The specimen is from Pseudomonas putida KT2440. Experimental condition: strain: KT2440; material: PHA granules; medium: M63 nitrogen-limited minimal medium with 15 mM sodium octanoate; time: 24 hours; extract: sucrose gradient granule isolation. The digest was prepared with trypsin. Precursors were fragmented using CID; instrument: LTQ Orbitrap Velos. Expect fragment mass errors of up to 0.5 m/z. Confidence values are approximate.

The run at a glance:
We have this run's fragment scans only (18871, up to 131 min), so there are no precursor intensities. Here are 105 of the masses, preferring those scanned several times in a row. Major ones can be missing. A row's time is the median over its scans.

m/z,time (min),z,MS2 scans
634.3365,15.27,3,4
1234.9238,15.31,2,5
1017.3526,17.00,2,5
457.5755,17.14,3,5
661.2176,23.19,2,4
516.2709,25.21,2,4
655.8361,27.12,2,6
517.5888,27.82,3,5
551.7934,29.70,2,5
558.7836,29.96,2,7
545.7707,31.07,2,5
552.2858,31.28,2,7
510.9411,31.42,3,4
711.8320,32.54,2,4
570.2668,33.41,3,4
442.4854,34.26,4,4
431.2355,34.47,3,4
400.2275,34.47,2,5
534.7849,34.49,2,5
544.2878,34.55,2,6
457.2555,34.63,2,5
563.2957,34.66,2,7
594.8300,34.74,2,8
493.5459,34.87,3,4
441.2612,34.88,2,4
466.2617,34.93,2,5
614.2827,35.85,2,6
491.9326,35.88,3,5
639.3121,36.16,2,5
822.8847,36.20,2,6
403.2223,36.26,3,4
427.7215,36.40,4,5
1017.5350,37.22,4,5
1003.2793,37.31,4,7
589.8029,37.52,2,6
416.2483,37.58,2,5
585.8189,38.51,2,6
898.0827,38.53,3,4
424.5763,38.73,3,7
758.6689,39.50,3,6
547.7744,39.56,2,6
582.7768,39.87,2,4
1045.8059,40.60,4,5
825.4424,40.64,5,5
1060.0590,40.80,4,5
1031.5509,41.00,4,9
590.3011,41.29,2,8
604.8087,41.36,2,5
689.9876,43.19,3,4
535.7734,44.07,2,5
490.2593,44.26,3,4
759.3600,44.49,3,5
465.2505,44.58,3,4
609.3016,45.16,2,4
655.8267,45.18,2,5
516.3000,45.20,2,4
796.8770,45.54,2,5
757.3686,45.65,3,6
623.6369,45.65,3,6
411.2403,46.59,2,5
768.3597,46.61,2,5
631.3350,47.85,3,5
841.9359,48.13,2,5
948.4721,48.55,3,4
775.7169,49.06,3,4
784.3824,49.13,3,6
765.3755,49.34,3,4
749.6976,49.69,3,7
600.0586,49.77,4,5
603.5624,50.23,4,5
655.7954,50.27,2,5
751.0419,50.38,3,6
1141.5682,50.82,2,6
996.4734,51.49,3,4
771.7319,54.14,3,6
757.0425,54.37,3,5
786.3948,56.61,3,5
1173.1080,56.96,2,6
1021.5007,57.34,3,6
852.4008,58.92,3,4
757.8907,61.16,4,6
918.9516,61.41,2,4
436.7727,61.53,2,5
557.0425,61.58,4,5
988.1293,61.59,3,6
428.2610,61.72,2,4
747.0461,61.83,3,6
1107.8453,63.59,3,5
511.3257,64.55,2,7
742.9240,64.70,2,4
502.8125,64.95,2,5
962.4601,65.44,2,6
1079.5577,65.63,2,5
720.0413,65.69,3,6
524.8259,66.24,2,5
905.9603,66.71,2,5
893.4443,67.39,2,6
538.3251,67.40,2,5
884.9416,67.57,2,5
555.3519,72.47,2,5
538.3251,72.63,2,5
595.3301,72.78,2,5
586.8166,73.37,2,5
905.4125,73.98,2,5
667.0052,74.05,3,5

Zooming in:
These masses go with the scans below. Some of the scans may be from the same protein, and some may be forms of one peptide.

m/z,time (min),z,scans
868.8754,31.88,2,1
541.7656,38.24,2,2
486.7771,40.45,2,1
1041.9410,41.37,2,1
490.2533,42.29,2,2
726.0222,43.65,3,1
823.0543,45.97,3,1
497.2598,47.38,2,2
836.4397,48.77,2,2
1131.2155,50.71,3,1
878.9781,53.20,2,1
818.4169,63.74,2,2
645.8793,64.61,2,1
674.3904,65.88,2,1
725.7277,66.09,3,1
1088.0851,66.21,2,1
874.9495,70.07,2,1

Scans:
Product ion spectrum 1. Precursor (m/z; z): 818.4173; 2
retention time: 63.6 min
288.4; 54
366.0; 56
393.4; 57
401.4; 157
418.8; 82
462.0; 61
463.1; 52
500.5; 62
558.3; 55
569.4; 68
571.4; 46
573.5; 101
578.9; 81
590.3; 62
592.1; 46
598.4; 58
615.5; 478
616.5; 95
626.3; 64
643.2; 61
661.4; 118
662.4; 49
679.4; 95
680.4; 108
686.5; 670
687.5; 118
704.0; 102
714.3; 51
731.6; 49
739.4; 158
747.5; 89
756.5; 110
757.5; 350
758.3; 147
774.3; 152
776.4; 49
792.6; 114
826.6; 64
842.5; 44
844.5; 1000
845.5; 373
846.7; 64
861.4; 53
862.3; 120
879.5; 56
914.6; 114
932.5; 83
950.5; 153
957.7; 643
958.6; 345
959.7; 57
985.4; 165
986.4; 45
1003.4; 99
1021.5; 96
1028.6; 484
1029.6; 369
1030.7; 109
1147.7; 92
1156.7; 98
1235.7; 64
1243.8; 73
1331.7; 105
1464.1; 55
Assignment: DGGYSQALSAADVLLR
How sure: 99%
Alternative assignments: none in contention
Interpreted peaks: 288.4 [y2] | 401.4 [y3] | 500.5 [y4] | 578.9 [y11²⁺] | 590.3 [b6-H2O] | 598.4 [y5-NH3] | 615.5 [y5] | 616.5 [y5 iso1] | 661.4 [b7-H2O] | 679.4 [b7] | 686.5 [y6] | 687.5 [y6 iso1] | 704.0 [y13²⁺] | 739.4 [y7-H2O] | 757.5 [y7] | 758.3 [y7 iso1] | 774.3 [b8-H2O] | 826.6 [y8-H2O] | 844.5 [y8] | 845.5 [y8 iso1] | 861.4 [b9-H2O] | 862.3 [b9-NH3] | 879.5 [b9] | 932.5 [b10-H2O] | 950.5 [b10] | 957.7 [y9] | 958.6 [y9 iso1] | 1003.4 [b11-H2O] | 1021.5 [b11] | 1028.6 [y10] | 1029.6 [y10 iso1] | 1156.7 [y11] | 1235.7 [b13] | 1243.8 [y12] | 1331.7 [b14-NH3]

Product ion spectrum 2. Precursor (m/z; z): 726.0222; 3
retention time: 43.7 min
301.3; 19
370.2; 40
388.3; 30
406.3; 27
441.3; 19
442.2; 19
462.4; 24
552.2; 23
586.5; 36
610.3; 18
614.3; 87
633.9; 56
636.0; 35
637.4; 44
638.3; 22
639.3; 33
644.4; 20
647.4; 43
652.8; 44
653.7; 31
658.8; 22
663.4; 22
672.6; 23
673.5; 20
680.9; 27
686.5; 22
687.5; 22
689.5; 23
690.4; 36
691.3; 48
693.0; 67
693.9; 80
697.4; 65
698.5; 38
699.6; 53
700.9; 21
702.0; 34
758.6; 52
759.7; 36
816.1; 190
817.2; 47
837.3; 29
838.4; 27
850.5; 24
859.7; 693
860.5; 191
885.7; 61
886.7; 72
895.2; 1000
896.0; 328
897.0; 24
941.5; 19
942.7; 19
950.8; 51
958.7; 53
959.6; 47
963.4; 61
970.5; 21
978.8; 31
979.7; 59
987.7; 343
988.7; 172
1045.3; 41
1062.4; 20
Assignment: SDGQASDLESEQEVDKVVLK
How sure: 99%
Alternative assignments: none in contention
Interpreted peaks: 586.5 [y5] | 637.4 [y11²⁺] | 702.0 [y12²⁺] | 758.6 [y13²⁺] | 816.1 [y14²⁺] | 859.7 [y15²⁺] | 895.2 [y16²⁺] | 987.7 [y18²⁺]

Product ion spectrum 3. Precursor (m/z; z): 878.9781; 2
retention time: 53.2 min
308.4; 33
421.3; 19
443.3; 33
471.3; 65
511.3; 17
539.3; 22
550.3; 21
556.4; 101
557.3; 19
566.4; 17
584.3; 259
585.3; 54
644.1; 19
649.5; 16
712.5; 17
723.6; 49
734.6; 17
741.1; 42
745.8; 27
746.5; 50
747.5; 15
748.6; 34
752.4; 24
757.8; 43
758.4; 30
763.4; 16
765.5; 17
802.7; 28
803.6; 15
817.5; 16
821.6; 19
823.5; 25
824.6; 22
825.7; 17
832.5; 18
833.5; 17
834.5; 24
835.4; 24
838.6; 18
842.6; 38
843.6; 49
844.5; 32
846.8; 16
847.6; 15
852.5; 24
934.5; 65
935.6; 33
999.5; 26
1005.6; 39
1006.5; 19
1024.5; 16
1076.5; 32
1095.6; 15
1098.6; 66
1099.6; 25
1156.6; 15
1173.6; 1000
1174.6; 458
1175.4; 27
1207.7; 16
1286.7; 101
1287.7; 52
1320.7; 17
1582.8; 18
Assignment: YLGHLPAAGEVVIFDR
How sure: 90%
Alternative assignments: none in contention
Interpreted peaks: 443.3 [a4] | 471.3 [b4] | 550.3 [y4] | 556.4 [a5] | 584.3 [b5] | 585.3 [b5 iso1] | 741.1 [y14²⁺] | 748.6 [y6] | 752.4 [b7] | 823.5 [b8] | 852.5 [a9] | 934.5 [y8] | 935.6 [y8 iso1] | 1005.6 [y9] | 1006.5 [y9 iso1] | 1076.5 [y10] | 1173.6 [y11] | 1174.6 [y11 iso1] | 1207.7 [b12] | 1286.7 [y12] | 1287.7 [y12 iso1] | 1320.7 [b13] | 1582.8 [b15]

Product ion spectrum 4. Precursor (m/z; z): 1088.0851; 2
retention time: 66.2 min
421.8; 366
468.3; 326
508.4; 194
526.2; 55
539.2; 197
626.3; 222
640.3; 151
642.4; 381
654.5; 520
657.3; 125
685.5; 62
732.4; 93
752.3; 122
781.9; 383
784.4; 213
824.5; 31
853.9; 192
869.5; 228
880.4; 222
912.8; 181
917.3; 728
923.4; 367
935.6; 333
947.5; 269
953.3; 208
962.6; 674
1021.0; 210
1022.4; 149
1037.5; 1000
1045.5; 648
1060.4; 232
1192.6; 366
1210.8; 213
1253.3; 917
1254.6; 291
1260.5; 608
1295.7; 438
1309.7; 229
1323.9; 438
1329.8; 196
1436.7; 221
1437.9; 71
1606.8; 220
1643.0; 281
Assignment: VIDQLAVIADDAAVQHLLDR
How sure: 90%
Alternative assignments: none in contention
Interpreted peaks: 640.3 [b6] | 824.5 [a8] | 880.4 [y7] | 923.4 [b9] | 1022.4 [y9] | 1295.7 [b13] | 1323.9 [y12] | 1436.7 [y13] | 1606.8 [y15] | 1643.0 [b16-NH3]

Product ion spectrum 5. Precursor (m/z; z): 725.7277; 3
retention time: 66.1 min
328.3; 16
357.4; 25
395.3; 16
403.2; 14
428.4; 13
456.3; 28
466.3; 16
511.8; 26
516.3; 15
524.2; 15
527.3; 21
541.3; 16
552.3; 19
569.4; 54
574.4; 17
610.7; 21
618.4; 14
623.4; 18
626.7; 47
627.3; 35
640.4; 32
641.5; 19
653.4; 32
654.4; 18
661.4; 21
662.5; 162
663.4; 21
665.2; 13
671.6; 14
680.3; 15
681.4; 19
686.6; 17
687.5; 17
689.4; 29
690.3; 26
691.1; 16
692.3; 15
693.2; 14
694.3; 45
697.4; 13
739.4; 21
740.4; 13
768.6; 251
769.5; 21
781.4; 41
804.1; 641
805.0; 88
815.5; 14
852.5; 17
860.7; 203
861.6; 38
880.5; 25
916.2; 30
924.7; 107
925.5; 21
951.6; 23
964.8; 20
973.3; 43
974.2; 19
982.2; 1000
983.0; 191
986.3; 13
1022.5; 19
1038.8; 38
Assignment: VIDQLAVIADDAAVQHLLDR
How sure: 99%
Alternative assignments: none in contention
Interpreted peaks: 456.3 [b4] | 640.4 [b6] | 653.4 [y5] | 654.4 [y5 iso1] | 662.5 [y12²⁺] | 739.4 [b7] | 740.4 [b7 iso1] | 768.6 [y14²⁺] | 781.4 [y6] | 804.1 [y15²⁺] | 860.7 [y16²⁺] | 880.5 [y7] | 924.7 [y17²⁺] | 951.6 [y8] | 982.2 [y18²⁺]

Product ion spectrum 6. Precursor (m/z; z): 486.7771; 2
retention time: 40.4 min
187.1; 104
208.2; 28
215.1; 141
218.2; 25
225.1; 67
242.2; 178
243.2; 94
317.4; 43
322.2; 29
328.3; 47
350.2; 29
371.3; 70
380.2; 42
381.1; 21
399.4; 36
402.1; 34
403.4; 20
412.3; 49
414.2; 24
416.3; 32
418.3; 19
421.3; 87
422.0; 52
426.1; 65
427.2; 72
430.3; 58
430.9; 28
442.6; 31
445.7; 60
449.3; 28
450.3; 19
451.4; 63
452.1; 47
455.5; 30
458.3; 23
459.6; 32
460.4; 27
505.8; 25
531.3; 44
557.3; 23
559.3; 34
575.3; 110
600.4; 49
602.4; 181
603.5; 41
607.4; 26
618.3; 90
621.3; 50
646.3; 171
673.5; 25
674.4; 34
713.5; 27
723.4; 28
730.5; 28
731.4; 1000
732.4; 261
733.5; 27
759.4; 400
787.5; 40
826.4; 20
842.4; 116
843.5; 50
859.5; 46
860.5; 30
Assignment: LQEWVVAK
How sure: 99%
Alternative assignments: none in contention
Interpreted peaks: 218.2 [y2] | 225.1 [b2-NH3] | 242.2 [b2] | 317.4 [y3] | 371.3 [b3] | 416.3 [y4] | 421.3 [y7-H2O²⁺] | 557.3 [b4] | 602.4 [y5] | 603.5 [y5 iso1] | 713.5 [y6-H2O] | 731.4 [y6] | 732.4 [y6 iso1] | 826.4 [b7] | 842.4 [y7-NH3] | 843.5 [y7-NH3 iso1] | 859.5 [y7] | 860.5 [y7 iso1]

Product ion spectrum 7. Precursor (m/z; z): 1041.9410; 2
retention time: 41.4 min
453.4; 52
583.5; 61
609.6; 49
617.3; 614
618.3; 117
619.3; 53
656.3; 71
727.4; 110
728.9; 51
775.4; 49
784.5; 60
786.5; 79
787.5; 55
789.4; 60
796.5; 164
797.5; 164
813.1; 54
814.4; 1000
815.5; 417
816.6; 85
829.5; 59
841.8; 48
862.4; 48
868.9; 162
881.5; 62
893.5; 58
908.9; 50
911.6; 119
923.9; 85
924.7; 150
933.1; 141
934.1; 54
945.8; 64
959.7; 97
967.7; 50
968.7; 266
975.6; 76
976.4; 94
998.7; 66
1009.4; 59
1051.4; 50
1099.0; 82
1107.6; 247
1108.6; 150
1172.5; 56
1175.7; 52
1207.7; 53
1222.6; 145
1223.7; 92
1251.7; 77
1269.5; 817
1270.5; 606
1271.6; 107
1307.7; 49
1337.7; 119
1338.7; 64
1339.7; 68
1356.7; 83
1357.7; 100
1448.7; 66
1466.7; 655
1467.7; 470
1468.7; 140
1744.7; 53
Assignment: RPWSEASPPVDDEPGDEAE
How sure: 99%
Alternative assignments: none in contention
Interpreted peaks: 617.3 [y6] | 618.3 [y6 iso1] | 656.3 [b5] | 727.4 [b6] | 786.5 [a7] | 796.5 [b7-H2O] | 814.4 [b7] | 815.5 [b7 iso1] | 893.5 [b8-H2O] | 911.6 [b8] | 933.1 [b17²⁺] | 968.7 [b18²⁺] | 976.4 [y9] | 1107.6 [b10] | 1108.6 [b10 iso1] | 1172.5 [y11] | 1222.6 [b11] | 1223.7 [b11 iso1] | 1251.7 [y12-H2O] | 1269.5 [y12] | 1270.5 [y12 iso1] | 1337.7 [b12] | 1356.7 [y13] | 1448.7 [b13-H2O] | 1466.7 [b13] | 1467.7 [b13 iso1]

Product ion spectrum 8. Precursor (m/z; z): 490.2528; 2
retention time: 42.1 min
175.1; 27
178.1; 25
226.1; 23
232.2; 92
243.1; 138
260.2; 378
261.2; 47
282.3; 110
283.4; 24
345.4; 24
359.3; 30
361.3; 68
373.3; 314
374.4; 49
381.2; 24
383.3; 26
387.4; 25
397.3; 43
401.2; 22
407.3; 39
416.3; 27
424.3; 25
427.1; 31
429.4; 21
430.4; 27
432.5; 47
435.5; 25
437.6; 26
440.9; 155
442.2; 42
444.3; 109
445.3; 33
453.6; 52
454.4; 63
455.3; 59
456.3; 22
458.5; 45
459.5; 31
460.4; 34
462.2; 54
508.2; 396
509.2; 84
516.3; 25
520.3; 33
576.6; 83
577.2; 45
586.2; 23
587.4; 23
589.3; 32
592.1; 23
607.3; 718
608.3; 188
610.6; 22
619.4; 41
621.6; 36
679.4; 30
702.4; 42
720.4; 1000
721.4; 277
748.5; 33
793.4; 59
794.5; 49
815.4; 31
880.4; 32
Assignment: VC(cam)IVFEGR
How sure: 99%
Alternative assignments: none in contention
Interpreted peaks: 175.1 [y1] | 232.2 [y2 or a2] | 243.1 [b2-NH3] | 260.2 [b2] | 373.3 [b3] | 374.4 [b3 iso1] | 440.9 [y7²⁺] | 444.3 [a4] | 454.4 [b4-H2O] | 508.2 [y4] | 509.2 [y4 iso1] | 589.3 [y5-H2O] | 607.3 [y5] | 608.3 [y5 iso1] | 619.4 [b5] | 702.4 [y6-H2O] | 720.4 [y6] | 721.4 [y6 iso1] | 748.5 [b6] | 880.4 [y7]

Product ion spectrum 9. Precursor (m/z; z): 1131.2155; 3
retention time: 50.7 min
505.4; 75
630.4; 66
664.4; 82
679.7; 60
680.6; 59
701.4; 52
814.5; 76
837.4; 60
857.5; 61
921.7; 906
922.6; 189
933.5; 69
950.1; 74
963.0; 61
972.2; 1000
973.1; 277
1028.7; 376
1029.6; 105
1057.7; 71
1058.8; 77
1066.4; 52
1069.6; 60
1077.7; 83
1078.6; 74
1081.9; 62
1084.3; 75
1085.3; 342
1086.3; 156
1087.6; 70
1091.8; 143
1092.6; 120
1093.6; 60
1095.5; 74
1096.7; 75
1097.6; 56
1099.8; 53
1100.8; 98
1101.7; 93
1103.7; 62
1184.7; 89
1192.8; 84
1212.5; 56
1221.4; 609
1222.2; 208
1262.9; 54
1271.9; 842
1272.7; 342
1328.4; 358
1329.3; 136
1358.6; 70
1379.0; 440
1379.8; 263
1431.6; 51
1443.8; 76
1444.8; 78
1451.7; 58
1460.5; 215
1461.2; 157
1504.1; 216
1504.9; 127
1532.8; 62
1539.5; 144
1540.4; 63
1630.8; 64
Assignment: EGQASYTITGQSLITPAGEEPIGGEREDSASLK
How sure: 99%
Alternative assignments: none in contention
Interpreted peaks: 505.4 [y5] | 837.4 [y16²⁺] | 921.7 [y18²⁺] | 933.5 [b9-H2O] | 963.0 [y19-H2O²⁺] | 972.2 [y19²⁺] | 1028.7 [y20²⁺] | 1085.3 [y21²⁺] | 1091.8 [y10] | 1092.6 [y10 iso1] | 1192.8 [y23²⁺] | 1221.4 [y24²⁺] | 1271.9 [y25²⁺] | 1328.4 [y26²⁺] | 1358.6 [y13] | 1379.0 [y27²⁺] | 1431.6 [b14-H2O] | 1460.5 [y28²⁺] | 1504.1 [y29²⁺] | 1532.8 [b15-H2O] | 1539.5 [y30²⁺] | 1630.8 [b16-NH3]

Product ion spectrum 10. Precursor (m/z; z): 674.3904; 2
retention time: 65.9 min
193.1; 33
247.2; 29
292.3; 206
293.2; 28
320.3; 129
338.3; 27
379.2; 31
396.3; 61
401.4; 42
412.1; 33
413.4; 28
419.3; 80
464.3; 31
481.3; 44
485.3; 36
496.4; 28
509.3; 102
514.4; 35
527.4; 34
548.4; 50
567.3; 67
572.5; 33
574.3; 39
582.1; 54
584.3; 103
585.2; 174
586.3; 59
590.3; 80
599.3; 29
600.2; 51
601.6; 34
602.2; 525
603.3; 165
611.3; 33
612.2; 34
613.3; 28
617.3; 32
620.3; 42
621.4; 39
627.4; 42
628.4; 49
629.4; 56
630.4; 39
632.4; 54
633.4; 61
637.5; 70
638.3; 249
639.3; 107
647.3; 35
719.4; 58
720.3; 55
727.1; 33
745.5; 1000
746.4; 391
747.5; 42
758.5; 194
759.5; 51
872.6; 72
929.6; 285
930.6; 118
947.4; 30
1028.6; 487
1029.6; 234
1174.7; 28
Assignment: (cam)-YVVGNPLFLLR
How sure: 65%
Alternative assignments: another sequence or form, 35%
Interpreted peaks: 193.1 [a1] | 292.3 [a2] | 320.3 [b2] | 401.4 [y3] | 419.3 [b3] | 548.4 [y4] | 590.3 [b5] | 758.5 [y6] | 759.5 [y6 iso1] | 872.6 [y7] | 929.6 [y8] | 930.6 [y8 iso1] | 947.4 [b8] | 1028.6 [y9] | 1029.6 [y9 iso1]

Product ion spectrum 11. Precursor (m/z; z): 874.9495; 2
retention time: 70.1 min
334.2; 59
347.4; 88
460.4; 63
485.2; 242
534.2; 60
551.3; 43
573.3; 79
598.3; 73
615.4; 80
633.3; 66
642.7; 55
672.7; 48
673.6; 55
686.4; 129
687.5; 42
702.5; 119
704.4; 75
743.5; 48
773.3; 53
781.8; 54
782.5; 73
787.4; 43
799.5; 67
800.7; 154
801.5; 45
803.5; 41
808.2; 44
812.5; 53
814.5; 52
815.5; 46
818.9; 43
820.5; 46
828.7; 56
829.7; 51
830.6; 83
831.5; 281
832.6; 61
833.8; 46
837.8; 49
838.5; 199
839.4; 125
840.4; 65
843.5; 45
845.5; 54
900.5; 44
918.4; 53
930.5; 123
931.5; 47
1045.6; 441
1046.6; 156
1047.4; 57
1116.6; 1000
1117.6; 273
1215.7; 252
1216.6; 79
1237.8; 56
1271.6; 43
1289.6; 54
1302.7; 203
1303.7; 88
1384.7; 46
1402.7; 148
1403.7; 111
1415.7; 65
Assignment: GEM(ox)LSVADVEEILSIK
How sure: 99%
Alternative assignments: none in contention
Interpreted peaks: 334.2 [b3] | 460.4 [y4] | 534.2 [b5] | 573.3 [y5] | 615.4 [b6-H2O] | 633.3 [b6] | 686.4 [b7-H2O] | 687.5 [b7-H2O iso1] | 702.5 [y6] | 704.4 [b7] | 814.5 [y7-NH3] | 831.5 [y7] | 832.6 [y7 iso1] | 900.5 [b9-H2O] | 918.4 [b9] | 930.5 [y8] | 931.5 [y8 iso1] | 1045.6 [y9] | 1046.6 [y9 iso1] | 1047.4 [b10] | 1116.6 [y10] | 1117.6 [y10 iso1] | 1215.7 [y11] | 1216.6 [y11 iso1] | 1271.6 [b12-H2O] | 1289.6 [b12] | 1302.7 [y12] | 1303.7 [y12 iso1] | 1384.7 [b13-H2O] | 1402.7 [b13] | 1403.7 [b13 iso1] | 1415.7 [y13]

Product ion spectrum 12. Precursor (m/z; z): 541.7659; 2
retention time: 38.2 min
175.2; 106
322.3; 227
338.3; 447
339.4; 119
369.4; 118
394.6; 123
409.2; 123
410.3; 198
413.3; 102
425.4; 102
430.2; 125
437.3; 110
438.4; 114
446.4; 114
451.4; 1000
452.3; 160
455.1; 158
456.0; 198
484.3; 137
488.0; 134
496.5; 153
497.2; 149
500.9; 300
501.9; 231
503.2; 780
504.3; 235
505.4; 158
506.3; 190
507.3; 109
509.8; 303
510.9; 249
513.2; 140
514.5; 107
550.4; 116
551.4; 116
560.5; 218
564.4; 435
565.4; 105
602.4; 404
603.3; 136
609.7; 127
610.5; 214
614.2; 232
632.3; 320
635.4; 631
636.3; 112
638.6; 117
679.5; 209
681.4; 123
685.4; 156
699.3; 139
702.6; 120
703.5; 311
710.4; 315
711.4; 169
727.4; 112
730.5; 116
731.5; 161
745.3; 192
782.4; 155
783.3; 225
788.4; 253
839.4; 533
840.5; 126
Assignment: DGAGM(ox)AILYR
How sure: 99%
Alternative assignments: none in contention
Interpreted peaks: 175.2 [y1] | 338.3 [y2] | 451.4 [y3] | 452.3 [y3 iso1] | 456.0 [y8²⁺] | 484.3 [y9²⁺] | 564.4 [y4] | 565.4 [y4 iso1] | 614.2 [b7-H2O] | 632.3 [b7] | 635.4 [y5] | 636.3 [y5 iso1] | 745.3 [b8] | 782.4 [y6] | 839.4 [y7] | 840.5 [y7 iso1]

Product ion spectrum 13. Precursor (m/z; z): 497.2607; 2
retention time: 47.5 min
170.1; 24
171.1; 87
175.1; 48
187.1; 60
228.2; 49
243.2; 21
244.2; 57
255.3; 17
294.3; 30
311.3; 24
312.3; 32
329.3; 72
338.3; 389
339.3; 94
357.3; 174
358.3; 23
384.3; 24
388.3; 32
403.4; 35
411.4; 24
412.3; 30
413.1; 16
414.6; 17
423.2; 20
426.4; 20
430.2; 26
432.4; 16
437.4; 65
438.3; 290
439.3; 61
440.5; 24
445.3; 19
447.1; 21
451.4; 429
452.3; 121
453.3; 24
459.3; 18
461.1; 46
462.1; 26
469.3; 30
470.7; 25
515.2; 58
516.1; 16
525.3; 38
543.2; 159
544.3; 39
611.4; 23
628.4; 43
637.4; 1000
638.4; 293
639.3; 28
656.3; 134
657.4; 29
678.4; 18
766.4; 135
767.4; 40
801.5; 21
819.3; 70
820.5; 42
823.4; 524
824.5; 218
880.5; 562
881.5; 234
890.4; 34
Assignment: LGGEWLYR
How sure: 99%
Alternative assignments: none in contention
Interpreted peaks: 171.1 [b2] | 175.1 [y1] | 228.2 [b3] | 338.3 [y2] | 357.3 [b4] | 358.3 [b4 iso1] | 412.3 [y6²⁺] | 451.4 [y3] | 452.3 [y3 iso1] | 525.3 [b5-H2O] | 543.2 [b5] | 544.3 [b5 iso1] | 628.4 [a6] | 637.4 [y4] | 656.3 [b6] | 657.4 [b6 iso1] | 766.4 [y5] | 767.4 [y5 iso1] | 801.5 [b7-H2O] | 819.3 [b7] | 820.5 [b7 iso1] | 823.4 [y6] | 824.5 [y6 iso1] | 880.5 [y7] | 881.5 [y7 iso1]

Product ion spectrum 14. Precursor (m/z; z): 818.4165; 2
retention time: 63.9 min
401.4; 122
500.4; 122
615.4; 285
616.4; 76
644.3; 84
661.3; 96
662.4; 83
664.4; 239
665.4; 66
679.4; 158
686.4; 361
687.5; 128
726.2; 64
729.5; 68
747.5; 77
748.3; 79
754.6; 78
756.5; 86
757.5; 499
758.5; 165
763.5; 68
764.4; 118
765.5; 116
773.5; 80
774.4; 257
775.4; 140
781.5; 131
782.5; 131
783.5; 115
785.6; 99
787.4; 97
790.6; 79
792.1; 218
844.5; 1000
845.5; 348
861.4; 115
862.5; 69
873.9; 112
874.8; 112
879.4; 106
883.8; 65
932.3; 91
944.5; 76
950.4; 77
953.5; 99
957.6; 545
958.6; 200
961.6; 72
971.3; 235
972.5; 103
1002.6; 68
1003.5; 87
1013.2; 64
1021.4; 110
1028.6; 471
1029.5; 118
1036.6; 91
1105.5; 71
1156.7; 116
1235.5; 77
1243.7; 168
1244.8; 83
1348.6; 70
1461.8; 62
Same precursor as scan 1 and at about the same time. Shared peaks include that scan's y5, y6, y7, y8, y9, y10, y11 and y12.
Assignment: DGGYSQALSAADVLLR
How sure: 99%
Alternative assignments: none in contention
Interpreted peaks: 401.4 [y3] | 500.4 [y4] | 615.4 [y5] | 616.4 [y5 iso1] | 661.3 [b7-H2O] | 679.4 [b7] | 686.4 [y6] | 687.5 [y6 iso1] | 757.5 [y7] | 758.5 [y7 iso1] | 774.4 [b8-H2O] | 844.5 [y8] | 845.5 [y8 iso1] | 861.4 [b9-H2O] | 862.5 [b9-H2O iso1] | 879.4 [b9] | 932.3 [b10-H2O] | 950.4 [b10] | 957.6 [y9] | 958.6 [y9 iso1] | 1003.5 [b11-H2O] | 1021.4 [b11] | 1028.6 [y10] | 1029.5 [y10 iso1] | 1156.7 [y11] | 1235.5 [b13] | 1243.7 [y12] | 1244.8 [y12 iso1] | 1348.6 [b14] | 1461.8 [b15]

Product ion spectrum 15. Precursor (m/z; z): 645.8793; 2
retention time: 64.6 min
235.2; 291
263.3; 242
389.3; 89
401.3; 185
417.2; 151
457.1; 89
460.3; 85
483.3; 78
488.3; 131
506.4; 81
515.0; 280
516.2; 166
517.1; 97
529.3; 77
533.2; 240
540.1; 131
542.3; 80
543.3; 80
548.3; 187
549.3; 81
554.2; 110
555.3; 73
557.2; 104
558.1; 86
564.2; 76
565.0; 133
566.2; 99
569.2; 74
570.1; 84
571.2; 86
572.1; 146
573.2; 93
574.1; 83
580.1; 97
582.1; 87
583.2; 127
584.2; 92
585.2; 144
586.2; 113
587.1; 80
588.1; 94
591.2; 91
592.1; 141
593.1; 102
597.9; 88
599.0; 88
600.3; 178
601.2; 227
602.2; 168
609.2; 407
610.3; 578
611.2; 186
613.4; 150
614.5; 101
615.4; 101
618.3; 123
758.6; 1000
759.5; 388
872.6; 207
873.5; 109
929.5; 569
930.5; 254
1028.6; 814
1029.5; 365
Assignment: YVVGNPLFLLR
How sure: 99%
Alternative assignments: none in contention
Interpreted peaks: 235.2 [a2] | 263.3 [b2] | 401.3 [y3] | 515.0 [y9²⁺] | 533.2 [b5] | 548.3 [y4] | 549.3 [y4 iso1] | 564.2 [y10²⁺] | 758.6 [y6] | 759.5 [y6 iso1] | 872.6 [y7] | 873.5 [y7 iso1] | 929.5 [y8] | 930.5 [y8 iso1] | 1028.6 [y9] | 1029.5 [y9 iso1]

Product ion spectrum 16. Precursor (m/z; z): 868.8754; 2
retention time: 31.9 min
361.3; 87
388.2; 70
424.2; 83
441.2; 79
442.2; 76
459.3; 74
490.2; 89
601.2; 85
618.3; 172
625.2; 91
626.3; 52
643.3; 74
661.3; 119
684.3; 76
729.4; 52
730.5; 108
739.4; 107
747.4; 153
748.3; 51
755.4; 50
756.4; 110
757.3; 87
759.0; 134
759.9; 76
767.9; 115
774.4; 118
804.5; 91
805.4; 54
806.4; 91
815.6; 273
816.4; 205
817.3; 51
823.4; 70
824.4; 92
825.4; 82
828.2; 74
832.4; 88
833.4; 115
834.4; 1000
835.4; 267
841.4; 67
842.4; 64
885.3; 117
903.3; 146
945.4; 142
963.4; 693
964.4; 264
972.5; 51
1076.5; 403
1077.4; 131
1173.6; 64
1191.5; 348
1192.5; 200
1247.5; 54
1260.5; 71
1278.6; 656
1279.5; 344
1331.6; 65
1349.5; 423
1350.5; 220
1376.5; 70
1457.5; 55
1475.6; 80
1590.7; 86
Assignment: SDGQASDLESEQEVDK
How sure: 99%
Alternative assignments: none in contention
Interpreted peaks: 361.3 [y3] | 388.2 [b4] | 441.2 [b5-H2O] | 459.3 [b5] | 490.2 [y4] | 601.2 [y5-NH3] | 618.3 [y5] | 643.3 [b7-H2O] | 661.3 [b7] | 729.4 [y6-H2O] | 739.4 [y13²⁺] | 747.4 [y6] | 748.3 [y6 iso1] | 756.4 [b8-H2O] | 759.0 [y14-H2O²⁺] | 767.9 [y14²⁺] | 774.4 [b8] | 834.4 [y7] | 835.4 [y7 iso1] | 885.3 [b9-H2O] | 903.3 [b9] | 945.4 [y8-H2O] | 963.4 [y8] | 964.4 [y8 iso1] | 972.5 [b10-H2O] | 1076.5 [y9] | 1077.4 [y9 iso1] | 1173.6 [y10-H2O] | 1191.5 [y10] | 1192.5 [y10 iso1] | 1247.5 [b12] | 1260.5 [y11-H2O] | 1278.6 [y11] | 1279.5 [y11 iso1] | 1331.6 [y12-H2O] | 1349.5 [y12] | 1350.5 [y12 iso1] | 1376.5 [b13] | 1457.5 [b14-H2O] | 1475.6 [b14] | 1590.7 [b15]

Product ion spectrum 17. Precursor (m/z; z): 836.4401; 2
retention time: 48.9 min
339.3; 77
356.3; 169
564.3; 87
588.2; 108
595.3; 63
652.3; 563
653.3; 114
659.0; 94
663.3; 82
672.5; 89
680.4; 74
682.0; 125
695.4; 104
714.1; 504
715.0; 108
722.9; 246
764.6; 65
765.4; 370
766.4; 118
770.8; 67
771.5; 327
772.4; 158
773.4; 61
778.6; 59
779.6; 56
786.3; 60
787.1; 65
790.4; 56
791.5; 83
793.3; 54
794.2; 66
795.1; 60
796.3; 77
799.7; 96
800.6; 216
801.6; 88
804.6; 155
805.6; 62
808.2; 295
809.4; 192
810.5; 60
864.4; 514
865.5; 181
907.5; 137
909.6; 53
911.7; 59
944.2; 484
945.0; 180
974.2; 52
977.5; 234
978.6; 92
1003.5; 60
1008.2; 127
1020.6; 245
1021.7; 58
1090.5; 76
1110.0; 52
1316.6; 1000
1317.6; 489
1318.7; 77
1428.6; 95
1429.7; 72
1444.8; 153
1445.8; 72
Assignment: VQQPELIVLGM(ox)GM(ox)PK
How sure: 99%
Alternative assignments: none in contention
Interpreted peaks: 356.3 [b3] | 564.3 [b5-H2O] | 595.3 [y5] | 652.3 [y6] | 653.3 [y6 iso1] | 659.0 [y12²⁺] | 695.4 [b6] | 714.1 [y13-H2O²⁺] | 722.9 [y13²⁺] | 765.4 [y7] | 766.4 [y7 iso1] | 787.1 [y14²⁺] | 790.4 [b7-H2O] | 791.5 [b7-NH3] | 864.4 [y8] | 865.5 [y8 iso1] | 907.5 [b8] | 977.5 [y9] | 978.6 [y9 iso1] | 1003.5 [b9-NH3] | 1020.6 [b9] | 1021.7 [b9 iso1] | 1090.5 [y10] | 1316.6 [y12] | 1317.6 [y12 iso1] | 1428.6 [b13] | 1429.7 [b13 iso1] | 1444.8 [y13] | 1445.8 [y13 iso1]

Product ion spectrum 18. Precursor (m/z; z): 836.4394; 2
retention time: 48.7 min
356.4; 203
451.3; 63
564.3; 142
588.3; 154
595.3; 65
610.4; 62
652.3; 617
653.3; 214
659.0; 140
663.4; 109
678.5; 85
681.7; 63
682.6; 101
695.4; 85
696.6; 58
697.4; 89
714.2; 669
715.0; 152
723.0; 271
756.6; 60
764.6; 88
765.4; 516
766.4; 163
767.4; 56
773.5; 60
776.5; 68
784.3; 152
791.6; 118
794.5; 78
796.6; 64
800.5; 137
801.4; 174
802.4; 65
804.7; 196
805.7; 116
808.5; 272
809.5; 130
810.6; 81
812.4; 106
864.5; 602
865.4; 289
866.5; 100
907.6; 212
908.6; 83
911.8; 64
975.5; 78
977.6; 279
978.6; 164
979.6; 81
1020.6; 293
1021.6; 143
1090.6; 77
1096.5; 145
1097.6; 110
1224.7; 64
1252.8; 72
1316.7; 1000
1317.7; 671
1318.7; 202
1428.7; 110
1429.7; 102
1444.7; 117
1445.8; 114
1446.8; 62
The same precursor as scan 17 and at about the same time. The peaks in common include that scan's y7, y8, y9, y10, y12, y12²⁺, y13 and y13²⁺.
Assignment: VQQPELIVLGM(ox)GM(ox)PK
How sure: 99%
Alternative assignments: none in contention
Interpreted peaks: 356.4 [b3] | 564.3 [b5-H2O] | 595.3 [y5] | 610.4 [y11²⁺] | 652.3 [y6] | 653.3 [y6 iso1] | 659.0 [y12²⁺] | 678.5 [b6-NH3] | 695.4 [b6] | 714.2 [y13-H2O²⁺] | 723.0 [y13²⁺] | 765.4 [y7] | 766.4 [y7 iso1] | 791.6 [b7-NH3] | 808.5 [b7] | 809.5 [b7 iso1] | 864.5 [y8] | 865.4 [y8 iso1] | 907.6 [b8] | 908.6 [b8 iso1] | 977.6 [y9] | 978.6 [y9 iso1] | 1020.6 [b9] | 1021.6 [b9 iso1] | 1090.6 [y10] | 1224.7 [b11] | 1316.7 [y12] | 1317.7 [y12 iso1] | 1428.7 [b13] | 1429.7 [b13 iso1] | 1444.7 [y13] | 1445.8 [y13 iso1]

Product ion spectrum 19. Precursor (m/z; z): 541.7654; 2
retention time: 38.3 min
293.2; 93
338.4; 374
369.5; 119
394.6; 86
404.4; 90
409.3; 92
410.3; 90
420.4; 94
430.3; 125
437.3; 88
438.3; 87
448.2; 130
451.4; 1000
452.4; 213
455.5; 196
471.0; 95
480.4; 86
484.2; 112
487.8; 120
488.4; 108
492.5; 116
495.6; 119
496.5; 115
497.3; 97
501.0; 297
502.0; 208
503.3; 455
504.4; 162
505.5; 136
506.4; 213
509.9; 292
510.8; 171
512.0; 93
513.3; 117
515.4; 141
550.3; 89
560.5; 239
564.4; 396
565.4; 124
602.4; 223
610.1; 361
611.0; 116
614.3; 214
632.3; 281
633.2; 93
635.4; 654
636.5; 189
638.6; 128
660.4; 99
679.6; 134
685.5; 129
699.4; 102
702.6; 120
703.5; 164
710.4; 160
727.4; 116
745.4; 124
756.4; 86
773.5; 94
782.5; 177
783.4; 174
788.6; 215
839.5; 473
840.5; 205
The same precursor as scan 12 and at about the same time. Recurring here: that scan's b7, b8, y2, y3, y4, y5, y6 and y7.
Assignment: DGAGM(ox)AILYR
How sure: 99%
Alternative assignments: none in contention
Interpreted peaks: 338.4 [y2] | 420.4 [y7²⁺] | 448.2 [b5] | 451.4 [y3] | 452.4 [y3 iso1] | 564.4 [y4] | 565.4 [y4 iso1] | 614.3 [b7-H2O] | 632.3 [b7] | 633.2 [b7 iso1] | 635.4 [y5] | 636.5 [y5 iso1] | 727.4 [b8-H2O] | 745.4 [b8] | 782.5 [y6] | 839.5 [y7] | 840.5 [y7 iso1]

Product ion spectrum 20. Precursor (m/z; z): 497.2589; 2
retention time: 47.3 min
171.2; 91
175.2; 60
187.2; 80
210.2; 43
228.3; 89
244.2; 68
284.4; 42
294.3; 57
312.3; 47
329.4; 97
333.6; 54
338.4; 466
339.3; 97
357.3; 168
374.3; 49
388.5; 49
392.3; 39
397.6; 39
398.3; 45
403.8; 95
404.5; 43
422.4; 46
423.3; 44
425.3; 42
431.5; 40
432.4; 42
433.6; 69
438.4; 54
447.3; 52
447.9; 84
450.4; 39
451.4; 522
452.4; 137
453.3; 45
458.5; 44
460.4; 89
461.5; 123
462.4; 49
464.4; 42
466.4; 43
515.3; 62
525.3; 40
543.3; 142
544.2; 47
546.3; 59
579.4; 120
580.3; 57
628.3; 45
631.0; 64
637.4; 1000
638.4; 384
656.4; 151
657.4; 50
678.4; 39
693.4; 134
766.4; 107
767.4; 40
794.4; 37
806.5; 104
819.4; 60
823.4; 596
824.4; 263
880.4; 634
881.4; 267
The same precursor as scan 13 and at about the same time. Shared peaks include that scan's b7, y1, y2, y3, y4, y5, y6 and y7.
Assignment: LGGEWLYR
How sure: 99%
Alternative assignments: none in contention
Interpreted peaks: 171.2 [b2] | 175.2 [y1] | 210.2 [b3-H2O] | 228.3 [b3] | 338.4 [y2] | 357.3 [b4] | 451.4 [y3] | 452.4 [y3 iso1] | 515.3 [a5] | 525.3 [b5-H2O] | 543.3 [b5] | 544.2 [b5 iso1] | 637.4 [y4] | 638.4 [y4 iso1] | 656.4 [b6] | 657.4 [b6 iso1] | 766.4 [y5] | 767.4 [y5 iso1] | 806.5 [y6-NH3] | 819.4 [b7] | 823.4 [y6] | 824.4 [y6 iso1] | 880.4 [y7] | 881.4 [y7 iso1]

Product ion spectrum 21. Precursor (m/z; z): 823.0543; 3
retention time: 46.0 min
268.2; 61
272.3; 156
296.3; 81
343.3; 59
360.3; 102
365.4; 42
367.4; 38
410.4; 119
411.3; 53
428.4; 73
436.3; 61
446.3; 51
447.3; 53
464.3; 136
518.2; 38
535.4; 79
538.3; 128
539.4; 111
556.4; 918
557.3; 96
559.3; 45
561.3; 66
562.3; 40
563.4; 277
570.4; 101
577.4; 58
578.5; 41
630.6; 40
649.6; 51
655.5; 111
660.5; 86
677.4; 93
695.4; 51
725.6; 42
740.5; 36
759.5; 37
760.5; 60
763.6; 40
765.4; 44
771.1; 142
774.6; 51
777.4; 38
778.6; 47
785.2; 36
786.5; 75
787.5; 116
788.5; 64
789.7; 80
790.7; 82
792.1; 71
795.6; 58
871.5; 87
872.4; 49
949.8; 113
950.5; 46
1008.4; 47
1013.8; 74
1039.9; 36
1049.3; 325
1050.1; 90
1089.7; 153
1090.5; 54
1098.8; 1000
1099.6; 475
Assignment: HSAPPVAASQYSEDGVDWQAVPR
How sure: 80%
Alternative assignments: another sequence or form, 20%
Interpreted peaks: 268.2 [a3] | 272.3 [y2] | 296.3 [b3] | 570.4 [y5] | 660.5 [b7] | 871.5 [y7] | 872.4 [y7 iso1] | 949.8 [b18²⁺] | 1013.8 [b19²⁺] | 1049.3 [b20²⁺] | 1089.7 [b21-H2O²⁺] | 1098.8 [b21²⁺]

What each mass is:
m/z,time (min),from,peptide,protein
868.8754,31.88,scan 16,SDGQASDLESEQEVDK,Lipoprotein (Q88NQ9)
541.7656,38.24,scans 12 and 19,DGAGM(ox)AILYR,"Glycosyl transferase, WecB/TagA/CpsF family (Q88I60)"
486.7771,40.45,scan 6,LQEWVVAK,ppkB
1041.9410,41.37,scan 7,RPWSEASPPVDDEPGDEAE,Lipoprotein (Q88NQ9)
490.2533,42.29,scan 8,VC(cam)IVFEGR,ppkB
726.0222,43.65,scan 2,SDGQASDLESEQEVDKVVLK,Lipoprotein (Q88NQ9)
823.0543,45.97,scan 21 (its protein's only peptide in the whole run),HSAPPVAASQYSEDGVDWQAVPR (uncertain),"Uncharacterized protein (A0A140FWU0), if the peptide is right (rests on one peptide)"
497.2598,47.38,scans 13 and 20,LGGEWLYR,"Glycosyl transferase, WecB/TagA/CpsF family (Q88I60)"
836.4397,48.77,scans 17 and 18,VQQPELIVLGM(ox)GM(ox)PK,"Glycosyl transferase, WecB/TagA/CpsF family (Q88I60)"
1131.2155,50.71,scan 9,EGQASYTITGQSLITPAGEEPIGGEREDSASLK,Lipoprotein (Q88NQ9)
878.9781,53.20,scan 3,YLGHLPAAGEVVIFDR,ppkB
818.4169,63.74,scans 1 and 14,DGGYSQALSAADVLLR,"Glycosyl transferase, WecB/TagA/CpsF family (Q88I60)"
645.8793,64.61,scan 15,YVVGNPLFLLR,"Glycosyl transferase, WecB/TagA/CpsF family (Q88I60)"
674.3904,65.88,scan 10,(cam)-YVVGNPLFLLR (uncertain),"Glycosyl transferase, WecB/TagA/CpsF family (Q88I60), if the peptide is right"
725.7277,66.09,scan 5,VIDQLAVIADDAAVQHLLDR,"Glycosyl transferase, WecB/TagA/CpsF family (Q88I60)"
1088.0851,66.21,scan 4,VIDQLAVIADDAAVQHLLDR,"Glycosyl transferase, WecB/TagA/CpsF family (Q88I60)"
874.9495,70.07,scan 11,GEM(ox)LSVADVEEILSIK,minD

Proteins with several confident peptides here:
- Scans 1, 4, 5, 12, 13, 14, 15, 17, 18, 19 and 20: 6 peptides of Glycosyl transferase, WecB/TagA/CpsF family (PP_3141, Q88I60). These scans cover residues 11-30, 54-79, 151-165, 206-213 and 225-235 of its 250 residues. Scan 10 may belong here too.
- Scans 2, 7, 9 and 16: 4 peptides of Lipoprotein (PP_1146, Q88NQ9). These scans cover residues 67-86, 161-193 and 213-231 of its 231 residues.
- Scans 3, 6 and 8: 3 peptides of ADP/GDP-polyphosphate phosphotransferase (ppkB, Q88PY6). These scans cover residues 35-42, 46-53 and 95-110 of its 271 residues.